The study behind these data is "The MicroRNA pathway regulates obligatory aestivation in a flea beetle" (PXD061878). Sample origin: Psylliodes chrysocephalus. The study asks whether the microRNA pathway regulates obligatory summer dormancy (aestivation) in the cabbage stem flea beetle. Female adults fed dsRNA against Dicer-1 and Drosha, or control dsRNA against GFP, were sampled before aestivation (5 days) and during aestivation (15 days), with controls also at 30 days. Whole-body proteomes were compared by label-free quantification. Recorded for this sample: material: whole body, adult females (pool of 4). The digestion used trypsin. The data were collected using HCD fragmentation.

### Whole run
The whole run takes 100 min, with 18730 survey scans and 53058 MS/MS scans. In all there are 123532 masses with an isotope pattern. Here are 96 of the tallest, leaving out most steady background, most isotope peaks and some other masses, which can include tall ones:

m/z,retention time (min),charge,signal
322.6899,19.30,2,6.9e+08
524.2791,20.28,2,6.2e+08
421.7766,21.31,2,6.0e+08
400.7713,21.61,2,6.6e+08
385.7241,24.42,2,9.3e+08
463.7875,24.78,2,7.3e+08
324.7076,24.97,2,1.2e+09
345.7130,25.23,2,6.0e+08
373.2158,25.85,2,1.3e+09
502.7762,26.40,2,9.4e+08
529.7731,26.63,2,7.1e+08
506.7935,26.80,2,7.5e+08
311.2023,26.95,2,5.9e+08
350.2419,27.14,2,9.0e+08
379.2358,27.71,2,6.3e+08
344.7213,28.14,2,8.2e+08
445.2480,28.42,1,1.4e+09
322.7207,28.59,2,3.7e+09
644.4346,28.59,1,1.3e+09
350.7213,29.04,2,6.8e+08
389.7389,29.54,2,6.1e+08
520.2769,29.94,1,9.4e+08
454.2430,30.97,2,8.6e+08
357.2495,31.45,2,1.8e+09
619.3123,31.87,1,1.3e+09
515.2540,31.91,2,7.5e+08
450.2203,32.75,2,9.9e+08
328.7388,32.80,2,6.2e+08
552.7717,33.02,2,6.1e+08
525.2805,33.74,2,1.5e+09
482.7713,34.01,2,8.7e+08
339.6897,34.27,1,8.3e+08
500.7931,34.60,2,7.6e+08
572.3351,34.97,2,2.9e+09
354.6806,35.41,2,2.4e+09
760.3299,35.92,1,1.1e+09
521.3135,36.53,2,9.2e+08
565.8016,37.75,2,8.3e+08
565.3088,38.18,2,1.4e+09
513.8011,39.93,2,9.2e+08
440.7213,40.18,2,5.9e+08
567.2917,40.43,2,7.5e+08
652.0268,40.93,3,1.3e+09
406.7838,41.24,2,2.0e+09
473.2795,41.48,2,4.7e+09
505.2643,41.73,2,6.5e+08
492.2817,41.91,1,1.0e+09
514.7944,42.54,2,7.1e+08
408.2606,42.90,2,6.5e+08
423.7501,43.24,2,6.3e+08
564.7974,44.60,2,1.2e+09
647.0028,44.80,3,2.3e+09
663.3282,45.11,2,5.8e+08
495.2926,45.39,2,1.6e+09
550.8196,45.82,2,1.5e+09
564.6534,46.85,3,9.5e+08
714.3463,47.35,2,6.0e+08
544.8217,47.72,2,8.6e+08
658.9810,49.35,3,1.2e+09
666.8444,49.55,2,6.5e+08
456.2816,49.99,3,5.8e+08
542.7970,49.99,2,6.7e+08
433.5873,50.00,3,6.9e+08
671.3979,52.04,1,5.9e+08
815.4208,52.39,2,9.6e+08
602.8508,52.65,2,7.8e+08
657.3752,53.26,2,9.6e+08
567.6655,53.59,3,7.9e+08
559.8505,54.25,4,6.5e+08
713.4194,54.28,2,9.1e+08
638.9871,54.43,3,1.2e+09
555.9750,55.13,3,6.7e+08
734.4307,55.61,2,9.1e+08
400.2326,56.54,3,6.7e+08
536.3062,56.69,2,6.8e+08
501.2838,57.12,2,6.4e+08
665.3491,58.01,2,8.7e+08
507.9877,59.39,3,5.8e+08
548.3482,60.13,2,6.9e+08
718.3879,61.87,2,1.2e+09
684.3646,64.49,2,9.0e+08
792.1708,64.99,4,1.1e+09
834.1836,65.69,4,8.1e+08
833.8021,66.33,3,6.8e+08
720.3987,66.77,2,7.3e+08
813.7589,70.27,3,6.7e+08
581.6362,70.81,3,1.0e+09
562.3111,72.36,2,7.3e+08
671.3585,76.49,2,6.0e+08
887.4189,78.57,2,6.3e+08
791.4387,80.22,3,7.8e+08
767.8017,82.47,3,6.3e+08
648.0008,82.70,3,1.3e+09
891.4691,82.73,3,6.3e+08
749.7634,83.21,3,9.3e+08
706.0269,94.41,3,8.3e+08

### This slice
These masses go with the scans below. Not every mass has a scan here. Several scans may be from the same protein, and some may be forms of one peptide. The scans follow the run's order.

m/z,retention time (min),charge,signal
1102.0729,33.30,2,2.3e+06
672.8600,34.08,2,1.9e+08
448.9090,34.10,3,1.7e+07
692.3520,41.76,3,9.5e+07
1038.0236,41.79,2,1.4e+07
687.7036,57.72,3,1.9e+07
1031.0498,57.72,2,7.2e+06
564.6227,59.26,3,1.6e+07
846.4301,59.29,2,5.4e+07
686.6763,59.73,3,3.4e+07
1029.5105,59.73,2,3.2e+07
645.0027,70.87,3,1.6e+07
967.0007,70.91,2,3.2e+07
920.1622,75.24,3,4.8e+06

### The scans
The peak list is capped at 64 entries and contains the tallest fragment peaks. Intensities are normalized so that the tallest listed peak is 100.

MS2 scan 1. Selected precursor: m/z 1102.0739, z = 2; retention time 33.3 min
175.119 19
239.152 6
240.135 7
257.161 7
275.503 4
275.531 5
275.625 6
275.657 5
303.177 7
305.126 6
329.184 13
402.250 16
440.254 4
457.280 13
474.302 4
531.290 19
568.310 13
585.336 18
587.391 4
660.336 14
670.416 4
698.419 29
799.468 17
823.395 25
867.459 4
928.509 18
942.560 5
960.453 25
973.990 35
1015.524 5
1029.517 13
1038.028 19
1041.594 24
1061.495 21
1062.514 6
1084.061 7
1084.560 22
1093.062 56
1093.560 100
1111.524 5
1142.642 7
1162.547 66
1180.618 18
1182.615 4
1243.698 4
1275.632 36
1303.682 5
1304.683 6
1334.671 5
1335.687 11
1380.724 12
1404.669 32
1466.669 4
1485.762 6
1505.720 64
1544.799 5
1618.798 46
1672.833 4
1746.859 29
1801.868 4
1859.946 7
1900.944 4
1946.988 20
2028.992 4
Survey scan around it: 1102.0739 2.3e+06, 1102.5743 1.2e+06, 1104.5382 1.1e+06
Peptide candidates:
1) KQSLQLTEITTHYEEVQR (almost certain)
Explained peaks: y1+ at 175.119; b2-H2O+ at 239.152; b2-NH3+ at 240.135; b2+ at 257.161; y2+ at 303.177; int QSL at 329.184; y3+ at 402.250; b4-NH3+ at 440.254; b4+ at 457.280; y4+ at 531.290; b5-NH3+ at 568.310; b5+ at 585.336; y5+ at 660.336; b6+ at 698.419; b7+ at 799.468; y6+ at 823.395; b8+ at 928.509; y7+ at 960.453; y16++ at 973.990; y17-NH3++ at 1029.517; y17++ at 1038.028; b9+ at 1041.594; y8+ at 1061.495; prec-H2O++ at 1093.062; prec-NH3++ at 1093.560; b10+ at 1142.642; y9+ at 1162.547; b11+ at 1243.698; y10+ at 1275.632; b12+ at 1380.724; y11+ at 1404.669; y12+ at 1505.720; y13+ at 1618.798; b14+ at 1672.833; y14+ at 1746.859; b15+ at 1801.868; y15+ at 1859.946; b16+ at 1900.944; y16+ at 1946.988; b17+ at 2028.992

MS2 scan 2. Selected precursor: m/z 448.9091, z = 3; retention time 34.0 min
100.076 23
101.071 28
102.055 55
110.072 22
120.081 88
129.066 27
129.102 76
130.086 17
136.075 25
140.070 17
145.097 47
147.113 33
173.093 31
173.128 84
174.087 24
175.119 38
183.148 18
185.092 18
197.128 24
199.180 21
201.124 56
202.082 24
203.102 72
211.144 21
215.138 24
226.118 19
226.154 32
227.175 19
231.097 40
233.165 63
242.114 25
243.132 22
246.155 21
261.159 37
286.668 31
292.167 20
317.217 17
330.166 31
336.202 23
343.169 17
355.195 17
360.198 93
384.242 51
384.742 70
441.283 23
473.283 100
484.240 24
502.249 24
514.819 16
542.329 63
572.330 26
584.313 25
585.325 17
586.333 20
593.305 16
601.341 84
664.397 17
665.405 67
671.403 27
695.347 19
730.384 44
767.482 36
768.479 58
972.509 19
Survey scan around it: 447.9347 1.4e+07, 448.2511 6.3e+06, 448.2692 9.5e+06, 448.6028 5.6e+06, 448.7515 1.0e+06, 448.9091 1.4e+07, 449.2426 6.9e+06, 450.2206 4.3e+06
Peptide candidates:
1) ATSIEIEQLNAR (almost certain)
Explained peaks: immonium Q at 101.071; immonium E at 102.055; a2+ at 145.097; b2+ at 173.093; y1+ at 175.119; b3-H2O+ at 242.114; y2+ at 246.155; int SIE at 330.166; y3-NH3+ at 343.169; b4-H2O+ at 355.195; y3+ at 360.198; y4+ at 473.283; b5-H2O+ at 484.240; b5+ at 502.249; y5-NH3+ at 584.313; y5+ at 601.341; y6+ at 730.384; y8+ at 972.509

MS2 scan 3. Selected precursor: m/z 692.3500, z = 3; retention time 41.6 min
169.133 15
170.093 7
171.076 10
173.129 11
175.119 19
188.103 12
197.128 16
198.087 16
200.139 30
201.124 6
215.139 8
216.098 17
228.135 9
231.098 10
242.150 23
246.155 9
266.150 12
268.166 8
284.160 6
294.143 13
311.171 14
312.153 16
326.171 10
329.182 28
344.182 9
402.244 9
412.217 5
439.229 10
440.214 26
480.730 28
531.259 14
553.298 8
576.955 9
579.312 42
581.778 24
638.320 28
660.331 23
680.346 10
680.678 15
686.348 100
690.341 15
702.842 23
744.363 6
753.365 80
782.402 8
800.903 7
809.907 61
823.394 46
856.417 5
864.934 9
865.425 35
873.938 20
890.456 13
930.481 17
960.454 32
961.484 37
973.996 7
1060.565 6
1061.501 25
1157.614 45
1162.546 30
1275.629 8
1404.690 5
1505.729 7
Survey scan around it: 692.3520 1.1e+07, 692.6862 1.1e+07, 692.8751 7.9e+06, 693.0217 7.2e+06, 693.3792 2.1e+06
Against scan 1, this peptide measures about 128.11 Da lighter. The peaks in common include that scan's y5+, y6+, y7+, y8+, y9+, y10+, y12+ and y16++. Shifted by that mass: scan 1's b4+ to 329.182 (b3+ here).
Peptide candidates:
1) QSLQLTEITTHYEEVQR (almost certain)
Explained peaks: int SL-CO at 173.129; y1+ at 175.119; a2+ at 188.103; int LT-H2O at 197.128; b2-H2O+ at 198.087; int SL at 201.124; int LT at 215.139; b2+ at 216.098; int TE at 231.098; int LQ at 242.150; y4++ at 266.150; b3-H2O+ at 311.171; b3-NH3+ at 312.153; int LTE-H2O at 326.171; b3+ at 329.182; int LTE at 344.182; y3+ at 402.244; b4-H2O+ at 439.229; b4-NH3+ at 440.214; y7++ at 480.730; y8++ at 531.259; b5-NH3+ at 553.298; y9++ at 581.778; y10++ at 638.320; y5+ at 660.331; prec-H2O+++ at 686.348; y11++ at 702.842; y12-H2O++ at 744.363; y12++ at 753.365; b7-H2O+ at 782.402; y13-H2O++ at 800.903; y13++ at 809.907; y6+ at 823.394; y14-H2O++ at 864.934; y14-NH3++ at 865.425; y14++ at 873.938; y15++ at 930.481; y7+ at 960.454; y16++ at 973.996; y8+ at 1061.501; y9+ at 1162.546; y10+ at 1275.629; y12+ at 1505.729
Probably co-isolated: NIPVASITVEDAR, 2+, precursor 692.88. Ions: b2+ at 228.135; y2+ at 246.155; y6+ at 690.341; y8+ at 890.456; y10+ at 1060.565; y11+ at 1157.614

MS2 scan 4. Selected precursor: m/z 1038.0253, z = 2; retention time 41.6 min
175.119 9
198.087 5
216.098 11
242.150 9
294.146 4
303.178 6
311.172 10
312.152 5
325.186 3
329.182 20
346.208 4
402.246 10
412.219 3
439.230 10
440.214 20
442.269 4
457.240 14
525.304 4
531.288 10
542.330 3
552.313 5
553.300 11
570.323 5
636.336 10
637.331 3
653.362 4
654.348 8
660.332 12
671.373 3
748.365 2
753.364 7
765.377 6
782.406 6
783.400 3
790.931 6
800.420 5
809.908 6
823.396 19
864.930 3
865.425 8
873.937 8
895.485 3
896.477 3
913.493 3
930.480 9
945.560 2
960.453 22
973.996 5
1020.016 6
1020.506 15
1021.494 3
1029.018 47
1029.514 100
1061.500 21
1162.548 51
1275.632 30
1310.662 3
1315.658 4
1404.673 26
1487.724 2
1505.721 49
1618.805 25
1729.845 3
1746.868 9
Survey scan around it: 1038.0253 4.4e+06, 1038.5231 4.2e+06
The same neutral mass as scan 3, in a different charge state and at about the same time. Shared peaks include scan 3's y9+, y10+, y12+, y12++, y13++, y14++, y15++ and y16++.
Peptide candidates:
1) QSLQLTEITTHYEEVQR (almost certain)
Explained peaks: y1+ at 175.119; b2-H2O+ at 198.087; b2+ at 216.098; int LQ at 242.150; y2+ at 303.178; b3-H2O+ at 311.172; b3-NH3+ at 312.152; b3+ at 329.182; y3+ at 402.246; b4-H2O+ at 439.230; b4-NH3+ at 440.214; int SLQL at 442.269; b4+ at 457.240; y4+ at 531.288; a5+ at 542.330; b5-H2O+ at 552.313; b5-NH3+ at 553.300; b5+ at 570.323; b6-H2O+ at 653.362; b6-NH3+ at 654.348; y5+ at 660.332; b6+ at 671.373; y12++ at 753.364; b7-H2O+ at 782.406; b7+ at 800.420; y13++ at 809.908; y6+ at 823.396; y14-H2O++ at 864.930; y14-NH3++ at 865.425; y14++ at 873.937; b8-H2O+ at 895.485; b8-NH3+ at 896.477; b8+ at 913.493; y15++ at 930.480; y7+ at 960.453; y16++ at 973.996; prec-H2O++ at 1029.018; prec-NH3++ at 1029.514; y8+ at 1061.500; y9+ at 1162.548; y10+ at 1275.632; y11+ at 1404.673; y12-H2O+ at 1487.724; y12+ at 1505.721; y13+ at 1618.805; y14-NH3+ at 1729.845; y14+ at 1746.868

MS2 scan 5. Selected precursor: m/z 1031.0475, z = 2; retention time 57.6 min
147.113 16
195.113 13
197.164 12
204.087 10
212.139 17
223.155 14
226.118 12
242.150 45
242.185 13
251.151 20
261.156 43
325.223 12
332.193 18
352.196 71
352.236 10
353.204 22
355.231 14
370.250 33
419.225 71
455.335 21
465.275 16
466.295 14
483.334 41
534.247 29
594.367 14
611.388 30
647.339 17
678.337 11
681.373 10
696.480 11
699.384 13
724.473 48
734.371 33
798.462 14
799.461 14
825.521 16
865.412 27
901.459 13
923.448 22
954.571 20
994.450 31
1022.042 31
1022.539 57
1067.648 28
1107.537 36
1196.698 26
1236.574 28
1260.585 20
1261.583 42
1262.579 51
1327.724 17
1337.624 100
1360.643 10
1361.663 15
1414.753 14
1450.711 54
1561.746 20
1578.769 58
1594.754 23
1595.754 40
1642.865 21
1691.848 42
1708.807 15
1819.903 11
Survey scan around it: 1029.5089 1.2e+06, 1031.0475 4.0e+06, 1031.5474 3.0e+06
Peptide candidates:
1) KLQIQITELEMSLDSANK (almost certain)
Explained peaks: y1+ at 147.113; int LQ at 242.150; b2+ at 242.185; y2+ at 261.156; y3+ at 332.193; b3-H2O+ at 352.236; int LQI at 355.231; b3+ at 370.250; y4+ at 419.225; a4+ at 455.335; b4-NH3+ at 466.295; b4+ at 483.334; y5+ at 534.247; b5-NH3+ at 594.367; b5+ at 611.388; y6+ at 647.339; a6+ at 696.480; b12-NH3++ at 699.384; b6+ at 724.473; y7+ at 734.371; b7+ at 825.521; y8+ at 865.412; y16-H2O++ at 901.459; b8+ at 954.571; y9+ at 994.450; prec-H2O++ at 1022.042; prec-NH3++ at 1022.539; b9+ at 1067.648; y10+ at 1107.537; b10+ at 1196.698; y11+ at 1236.574; b11+ at 1327.724; y12+ at 1337.624; b12+ at 1414.753; y13+ at 1450.711; y14-NH3+ at 1561.746; y14+ at 1578.769; b14+ at 1642.865; y15+ at 1691.848; y16+ at 1819.903

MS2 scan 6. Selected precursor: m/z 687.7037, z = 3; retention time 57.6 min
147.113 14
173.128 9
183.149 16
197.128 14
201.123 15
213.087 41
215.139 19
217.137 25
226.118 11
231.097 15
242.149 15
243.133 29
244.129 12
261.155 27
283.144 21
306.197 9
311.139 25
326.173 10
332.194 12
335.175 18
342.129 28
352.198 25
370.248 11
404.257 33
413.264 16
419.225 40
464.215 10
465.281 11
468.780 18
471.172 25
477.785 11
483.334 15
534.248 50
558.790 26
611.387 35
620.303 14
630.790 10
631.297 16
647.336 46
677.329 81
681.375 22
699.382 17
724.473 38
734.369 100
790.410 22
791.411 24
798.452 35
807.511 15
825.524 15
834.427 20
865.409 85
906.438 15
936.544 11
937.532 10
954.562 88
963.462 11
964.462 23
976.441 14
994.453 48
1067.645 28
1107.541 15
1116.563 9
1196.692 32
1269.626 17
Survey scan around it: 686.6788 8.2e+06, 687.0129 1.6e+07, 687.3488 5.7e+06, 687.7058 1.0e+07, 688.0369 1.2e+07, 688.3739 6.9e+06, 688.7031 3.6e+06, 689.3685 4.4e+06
Same neutral mass as scan 5, in a different charge state and at about the same time. Shared peaks include scan 5's y3+, y4+, y5+, y6+, y7+, y8+, y9+ and y10+.
Peptide candidates:
1) KLQIQITELEMSLDSANK (almost certain)
Explained peaks: y1+ at 147.113; int SL-CO at 173.128; int SL at 201.123; int TE-H2O at 213.087; int TE at 231.097; int LQ at 242.149; int EL at 243.133; y2-NH3+ at 244.129; y2+ at 261.155; b5++ at 306.197; y3+ at 332.194; b3+ at 370.248; b7-H2O++ at 404.257; b7++ at 413.264; y4+ at 419.225; b8-H2O++ at 468.780; b8++ at 477.785; b4+ at 483.334; y5+ at 534.248; b5+ at 611.387; y6+ at 647.336; b6+ at 724.473; y7+ at 734.369; b7-H2O+ at 807.511; b7+ at 825.524; y8+ at 865.409; b8-H2O+ at 936.544; b8-NH3+ at 937.532; b8+ at 954.562; y9-H2O+ at 976.441; y9+ at 994.453; b9+ at 1067.645; y10+ at 1107.541; b10+ at 1196.692
Probably co-isolated: TIHISFVPDEEIGGVEGMK, 3+, precursor 686.68. Ions: b2+ at 215.139; y3+ at 335.175; b3+ at 352.198; y4+ at 464.215; b4+ at 465.281; y6+ at 620.303; y7+ at 677.329; b6+ at 699.382; y8+ at 790.410; b7+ at 798.452

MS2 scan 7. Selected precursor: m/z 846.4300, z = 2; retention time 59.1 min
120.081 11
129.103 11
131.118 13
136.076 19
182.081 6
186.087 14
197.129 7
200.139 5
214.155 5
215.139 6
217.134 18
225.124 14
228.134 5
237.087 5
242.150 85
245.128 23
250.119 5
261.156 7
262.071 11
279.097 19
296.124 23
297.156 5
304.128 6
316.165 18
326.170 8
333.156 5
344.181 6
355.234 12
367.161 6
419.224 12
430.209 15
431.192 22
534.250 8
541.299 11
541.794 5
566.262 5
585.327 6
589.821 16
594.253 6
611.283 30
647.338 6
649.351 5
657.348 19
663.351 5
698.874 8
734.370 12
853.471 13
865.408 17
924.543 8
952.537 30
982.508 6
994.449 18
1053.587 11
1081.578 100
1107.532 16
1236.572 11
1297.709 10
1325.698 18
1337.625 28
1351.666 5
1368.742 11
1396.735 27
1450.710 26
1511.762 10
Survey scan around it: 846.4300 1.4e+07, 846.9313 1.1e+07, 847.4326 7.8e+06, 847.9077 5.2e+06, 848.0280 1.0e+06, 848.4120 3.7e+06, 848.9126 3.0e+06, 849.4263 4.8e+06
Against scan 5, this peptide measures about 369.23 Da lighter. The peaks in common include that scan's y6+, y7+, y8+, y9+, y10+, y11+, y12+ and y13+. Shifted by that mass: that scan's b5+ to 242.150 (b2+ here), b6+ to 355.234 (b3+ here), b8+ to 585.327 (b5+ here).
Peptide candidates:
1) IQITELEMSLDSANK (almost certain)
Explained peaks: y1-H2O+ at 129.103; a2+ at 214.155; b2-NH3+ at 225.124; b2+ at 242.150; y2+ at 261.156; int ITE-H2O at 326.170; int ITE at 344.181; b3+ at 355.234; y4+ at 419.224; y5+ at 534.250; b5+ at 585.327; y6+ at 647.338; y7+ at 734.370; y8+ at 865.408; y9+ at 994.449; y10+ at 1107.532; y11+ at 1236.572; y12+ at 1337.625; y13+ at 1450.710

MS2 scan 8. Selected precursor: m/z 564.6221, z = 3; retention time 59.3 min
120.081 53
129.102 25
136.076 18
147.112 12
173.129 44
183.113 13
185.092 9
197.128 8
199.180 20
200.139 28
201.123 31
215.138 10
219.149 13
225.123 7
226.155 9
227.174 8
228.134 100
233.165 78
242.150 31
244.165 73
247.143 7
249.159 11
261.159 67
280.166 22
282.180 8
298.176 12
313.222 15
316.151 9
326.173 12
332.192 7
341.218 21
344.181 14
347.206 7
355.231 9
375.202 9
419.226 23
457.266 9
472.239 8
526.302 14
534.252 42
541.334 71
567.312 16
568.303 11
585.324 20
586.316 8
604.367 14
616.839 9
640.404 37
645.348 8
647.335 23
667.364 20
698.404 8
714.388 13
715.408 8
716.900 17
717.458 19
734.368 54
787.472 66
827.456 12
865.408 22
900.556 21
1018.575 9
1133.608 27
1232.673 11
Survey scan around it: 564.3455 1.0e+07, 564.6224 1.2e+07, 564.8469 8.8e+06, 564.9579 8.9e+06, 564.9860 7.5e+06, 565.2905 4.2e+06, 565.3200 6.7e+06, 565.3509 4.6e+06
The same neutral mass as scan 7, in a different charge state and at about the same time. Recurring here: scan 7's b3+, b5+, y2+, y4+, y5+, y6+, y7+ and y8+.
Peptide candidates:
1) IQITELEMSLDSANK (almost certain)
Explained peaks: y1-H2O+ at 129.102; y1+ at 147.112; b2-NH3+ at 225.123; b2+ at 242.150; y2+ at 261.159; int SLD at 316.151; int ITE-H2O at 326.173; y3+ at 332.192; int ITE at 344.181; b3+ at 355.231; y4+ at 419.226; int ITEL at 457.266; int QITE at 472.239; y5+ at 534.252; b5-H2O+ at 567.312; b5-NH3+ at 568.303; b5+ at 585.324; y6+ at 647.335; b6+ at 698.404; y7+ at 734.368; b7+ at 827.456; y8+ at 865.408

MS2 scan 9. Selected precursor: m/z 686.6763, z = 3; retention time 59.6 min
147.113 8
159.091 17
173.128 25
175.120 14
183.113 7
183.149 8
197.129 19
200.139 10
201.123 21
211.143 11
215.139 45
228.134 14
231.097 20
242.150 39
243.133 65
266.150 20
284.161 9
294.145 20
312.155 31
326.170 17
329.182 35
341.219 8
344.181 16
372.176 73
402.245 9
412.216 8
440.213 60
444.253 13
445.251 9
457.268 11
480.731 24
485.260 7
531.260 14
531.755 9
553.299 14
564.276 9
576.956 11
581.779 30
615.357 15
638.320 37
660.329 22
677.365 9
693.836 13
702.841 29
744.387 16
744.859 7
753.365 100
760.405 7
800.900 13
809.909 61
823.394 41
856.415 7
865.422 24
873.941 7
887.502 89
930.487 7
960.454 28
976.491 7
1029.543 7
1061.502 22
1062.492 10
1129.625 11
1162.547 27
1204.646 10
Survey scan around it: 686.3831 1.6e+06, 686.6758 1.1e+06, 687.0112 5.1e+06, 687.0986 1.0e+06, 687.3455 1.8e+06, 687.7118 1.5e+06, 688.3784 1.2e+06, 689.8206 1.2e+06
Against scan 3, this peptide measures about 17.02 Da lighter. The peaks in common include that scan's y9+, y9++, y10++, y11++, y12++, y13++, y14++ and y15++. Moved by the same mass: scan 3's b3+ to 312.155.
Peptide candidates:
1) [Gln->pyro-Glu]-QSLQLTEITTHYEEVQR (almost certain)
Explained peaks: int SL-CO at 173.128; y1+ at 175.120; int SL-H2O at 183.113; int LT-H2O at 197.129; int VQ-CO at 200.139; int SL at 201.123; int LT at 215.139; int VQ at 228.134; int TE at 231.097; int LQ at 242.150; int EI at 243.133; y4++ at 266.150; a3+ at 284.161; b3-H2O+ at 294.145; b3+ at 312.155; int LTE-H2O at 326.170; int SLQ at 329.182; int LTE at 344.181; y3+ at 402.245; b4+ at 440.213; int LTEI at 457.268; y7++ at 480.731; y8++ at 531.260; b5+ at 553.299; y9++ at 581.779; y10++ at 638.320; y5+ at 660.329; y11-H2O++ at 693.836; y11++ at 702.841; y12-NH3++ at 744.859; y12++ at 753.365; y13-H2O++ at 800.900; y13++ at 809.909; y6+ at 823.394; y14-NH3++ at 865.422; y14++ at 873.941; y15++ at 930.487; y7+ at 960.454; y8+ at 1061.502; y9+ at 1162.547

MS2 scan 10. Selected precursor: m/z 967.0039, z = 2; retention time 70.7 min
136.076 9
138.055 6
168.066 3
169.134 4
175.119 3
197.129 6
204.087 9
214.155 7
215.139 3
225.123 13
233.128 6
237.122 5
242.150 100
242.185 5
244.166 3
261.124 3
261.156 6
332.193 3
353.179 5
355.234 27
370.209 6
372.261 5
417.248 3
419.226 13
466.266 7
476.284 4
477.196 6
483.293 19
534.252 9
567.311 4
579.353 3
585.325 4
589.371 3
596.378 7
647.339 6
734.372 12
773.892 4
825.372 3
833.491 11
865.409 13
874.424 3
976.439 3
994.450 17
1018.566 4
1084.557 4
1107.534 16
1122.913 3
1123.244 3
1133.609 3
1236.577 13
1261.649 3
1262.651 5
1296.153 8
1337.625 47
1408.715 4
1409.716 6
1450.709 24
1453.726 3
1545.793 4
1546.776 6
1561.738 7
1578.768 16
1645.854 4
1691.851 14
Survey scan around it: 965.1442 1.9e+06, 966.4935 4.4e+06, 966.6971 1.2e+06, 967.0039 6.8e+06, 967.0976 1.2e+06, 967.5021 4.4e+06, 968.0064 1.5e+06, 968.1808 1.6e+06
Relative to scan 5, the neutral mass is about 128.09 Da lighter. Shared peaks include scan 5's y8+, y9+, y10+, y11+, y12+, y13+, y14+ and y15+. Moved by the same mass: scan 5's b5+ to 483.293 (b4+ here), b6+ to 596.378 (b5+ here).
Peptide candidates:
1) LQIQITELEMSLDSANK (almost certain)
Explained peaks: int IT-H2O at 197.129; a2+ at 214.155; int IT at 215.139; b2-NH3+ at 225.123; b2+ at 242.150; y2+ at 261.156; y3+ at 332.193; b3+ at 355.234; int QIQ at 370.209; y4+ at 419.226; b4-NH3+ at 466.266; b4+ at 483.293; y5+ at 534.252; b5-NH3+ at 579.353; b5+ at 596.378; y6+ at 647.339; y7+ at 734.372; y8+ at 865.409; y9-H2O+ at 976.439; y9+ at 994.450; y10+ at 1107.534; y11+ at 1236.577; y12+ at 1337.625; y13+ at 1450.709; y14-NH3+ at 1561.738; y14+ at 1578.768; y15+ at 1691.851

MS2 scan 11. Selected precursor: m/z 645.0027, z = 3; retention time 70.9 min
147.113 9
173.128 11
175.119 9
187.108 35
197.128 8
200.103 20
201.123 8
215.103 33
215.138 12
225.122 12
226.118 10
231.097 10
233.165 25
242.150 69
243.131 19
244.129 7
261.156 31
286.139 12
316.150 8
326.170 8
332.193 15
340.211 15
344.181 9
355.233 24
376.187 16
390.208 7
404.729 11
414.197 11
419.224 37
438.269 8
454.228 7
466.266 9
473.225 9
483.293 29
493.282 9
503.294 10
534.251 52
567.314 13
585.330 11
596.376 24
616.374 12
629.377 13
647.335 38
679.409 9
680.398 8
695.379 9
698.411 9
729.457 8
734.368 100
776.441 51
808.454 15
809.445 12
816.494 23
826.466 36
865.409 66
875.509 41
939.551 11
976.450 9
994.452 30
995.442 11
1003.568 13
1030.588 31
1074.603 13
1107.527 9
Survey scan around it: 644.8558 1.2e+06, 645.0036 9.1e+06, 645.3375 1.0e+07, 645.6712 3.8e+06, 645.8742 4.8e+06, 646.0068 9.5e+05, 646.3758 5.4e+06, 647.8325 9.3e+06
Same neutral mass as scan 10, at another charge and at about the same time. Shared peaks include scan 10's y3+, y4+, y5+, y6+, y7+, y8+, y9+ and y10+.
Peptide candidates:
1) LQIQITELEMSLDSANK (almost certain)
Explained peaks: y1+ at 147.113; int SL-CO at 173.128; int IT-H2O at 197.128; int SL at 201.123; int IT at 215.138; b2-NH3+ at 225.122; int TE at 231.097; b2+ at 242.150; int EL at 243.131; y2-NH3+ at 244.129; y2+ at 261.156; int SLD at 316.150; int ITE-H2O at 326.170; y3+ at 332.193; int ITE at 344.181; b3+ at 355.233; y4+ at 419.224; b4-NH3+ at 466.266; int TELE at 473.225; b4+ at 483.293; y5+ at 534.251; b5+ at 596.376; y6+ at 647.335; b6-H2O+ at 679.409; b6-NH3+ at 680.398; y7+ at 734.368; b7-H2O+ at 808.454; b7-NH3+ at 809.445; b7+ at 826.466; y8+ at 865.409; b8+ at 939.551; y9+ at 994.452; y10+ at 1107.527
Probably co-isolated: FIDVSLLITNR, 2+, precursor 645.87. Ions: y1+ at 175.119; b3+ at 376.187; y3+ at 390.208; y4+ at 503.294; y5+ at 616.374; y6+ at 729.457; y7+ at 816.494; y9+ at 1030.588

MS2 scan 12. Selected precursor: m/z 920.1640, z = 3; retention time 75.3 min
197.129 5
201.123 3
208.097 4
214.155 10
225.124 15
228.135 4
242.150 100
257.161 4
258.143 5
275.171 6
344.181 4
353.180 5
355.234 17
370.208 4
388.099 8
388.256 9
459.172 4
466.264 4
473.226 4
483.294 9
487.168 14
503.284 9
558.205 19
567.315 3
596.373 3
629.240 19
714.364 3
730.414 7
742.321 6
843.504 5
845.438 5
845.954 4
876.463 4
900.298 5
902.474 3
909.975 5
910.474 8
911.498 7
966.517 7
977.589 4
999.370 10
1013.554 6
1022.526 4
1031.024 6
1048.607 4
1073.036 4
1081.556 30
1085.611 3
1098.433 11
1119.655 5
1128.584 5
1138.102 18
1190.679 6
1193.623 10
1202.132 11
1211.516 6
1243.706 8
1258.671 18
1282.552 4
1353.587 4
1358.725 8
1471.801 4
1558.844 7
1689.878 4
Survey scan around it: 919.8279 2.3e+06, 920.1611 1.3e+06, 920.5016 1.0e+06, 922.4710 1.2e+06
Peptide candidates:
1) LQIQITELEMSLDSANKLNIDLQK picked at isotope +1 (almost certain)
Explained peaks: int SL at 201.123; a2+ at 214.155; b2-NH3+ at 225.124; int LN at 228.135; b2+ at 242.150; y2-H2O+ at 257.161; y2-NH3+ at 258.143; y2+ at 275.171; int ITE at 344.181; b3+ at 355.234; int QIQ at 370.208; y3+ at 388.256; b4-NH3+ at 466.264; int TELE at 473.226; b4+ at 483.294; y4+ at 503.284; b5+ at 596.373; y6+ at 730.414; y7+ at 843.504; y15++ at 845.438; y16++ at 909.975; y16++ isotope at 910.474; y17++ at 966.517; y18-NH3++ at 1022.526; y18++ at 1031.024; y19-NH3++ at 1073.036; y19++ at 1081.556; y9+ at 1085.611; y20++ at 1138.102; y21-NH3++ at 1193.623; y21++ at 1202.132; y11+ at 1243.706; y22++ at 1258.671; y12+ at 1358.725; y13+ at 1471.801; y14+ at 1558.844; y15+ at 1689.878

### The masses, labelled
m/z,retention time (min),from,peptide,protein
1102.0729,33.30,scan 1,KQSLQLTEITTHYEEVQR,Paramyosin (A0A9P0GES1)
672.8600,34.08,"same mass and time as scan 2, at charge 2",ATSIEIEQLNAR,Paramyosin (A0A9P0GES1)
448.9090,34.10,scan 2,ATSIEIEQLNAR,Paramyosin (A0A9P0GES1)
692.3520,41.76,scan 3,QSLQLTEITTHYEEVQR,Paramyosin (A0A9P0GES1)
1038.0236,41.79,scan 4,QSLQLTEITTHYEEVQR,Paramyosin (A0A9P0GES1)
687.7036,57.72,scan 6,KLQIQITELEMSLDSANK,Paramyosin (A0A9P0GES1)
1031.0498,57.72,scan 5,KLQIQITELEMSLDSANK,Paramyosin (A0A9P0GES1)
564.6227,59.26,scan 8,IQITELEMSLDSANK,Paramyosin (A0A9P0GES1)
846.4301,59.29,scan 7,IQITELEMSLDSANK,Paramyosin (A0A9P0GES1)
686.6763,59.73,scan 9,[Gln->pyro-Glu]-QSLQLTEITTHYEEVQR,Paramyosin (A0A9P0GES1)
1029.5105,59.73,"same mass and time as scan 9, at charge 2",[Gln->pyro-Glu]-QSLQLTEITTHYEEVQR,Paramyosin (A0A9P0GES1)
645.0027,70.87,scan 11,LQIQITELEMSLDSANK,Paramyosin (A0A9P0GES1)
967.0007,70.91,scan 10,LQIQITELEMSLDSANK,Paramyosin (A0A9P0GES1)
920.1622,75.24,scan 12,LQIQITELEMSLDSANKLNIDLQK picked at isotope +1,Paramyosin (A0A9P0GES1)

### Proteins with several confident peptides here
- Scans 1, 2, 3, 4, 5, 6, 7, 8, 9, 10, 11 and 12: 7 peptides of Paramyosin (PSYICH_LOCUS13448, A0A9P0GES1). These scans cover residues 517-528, 546-570 and 574-591 of its 878 residues.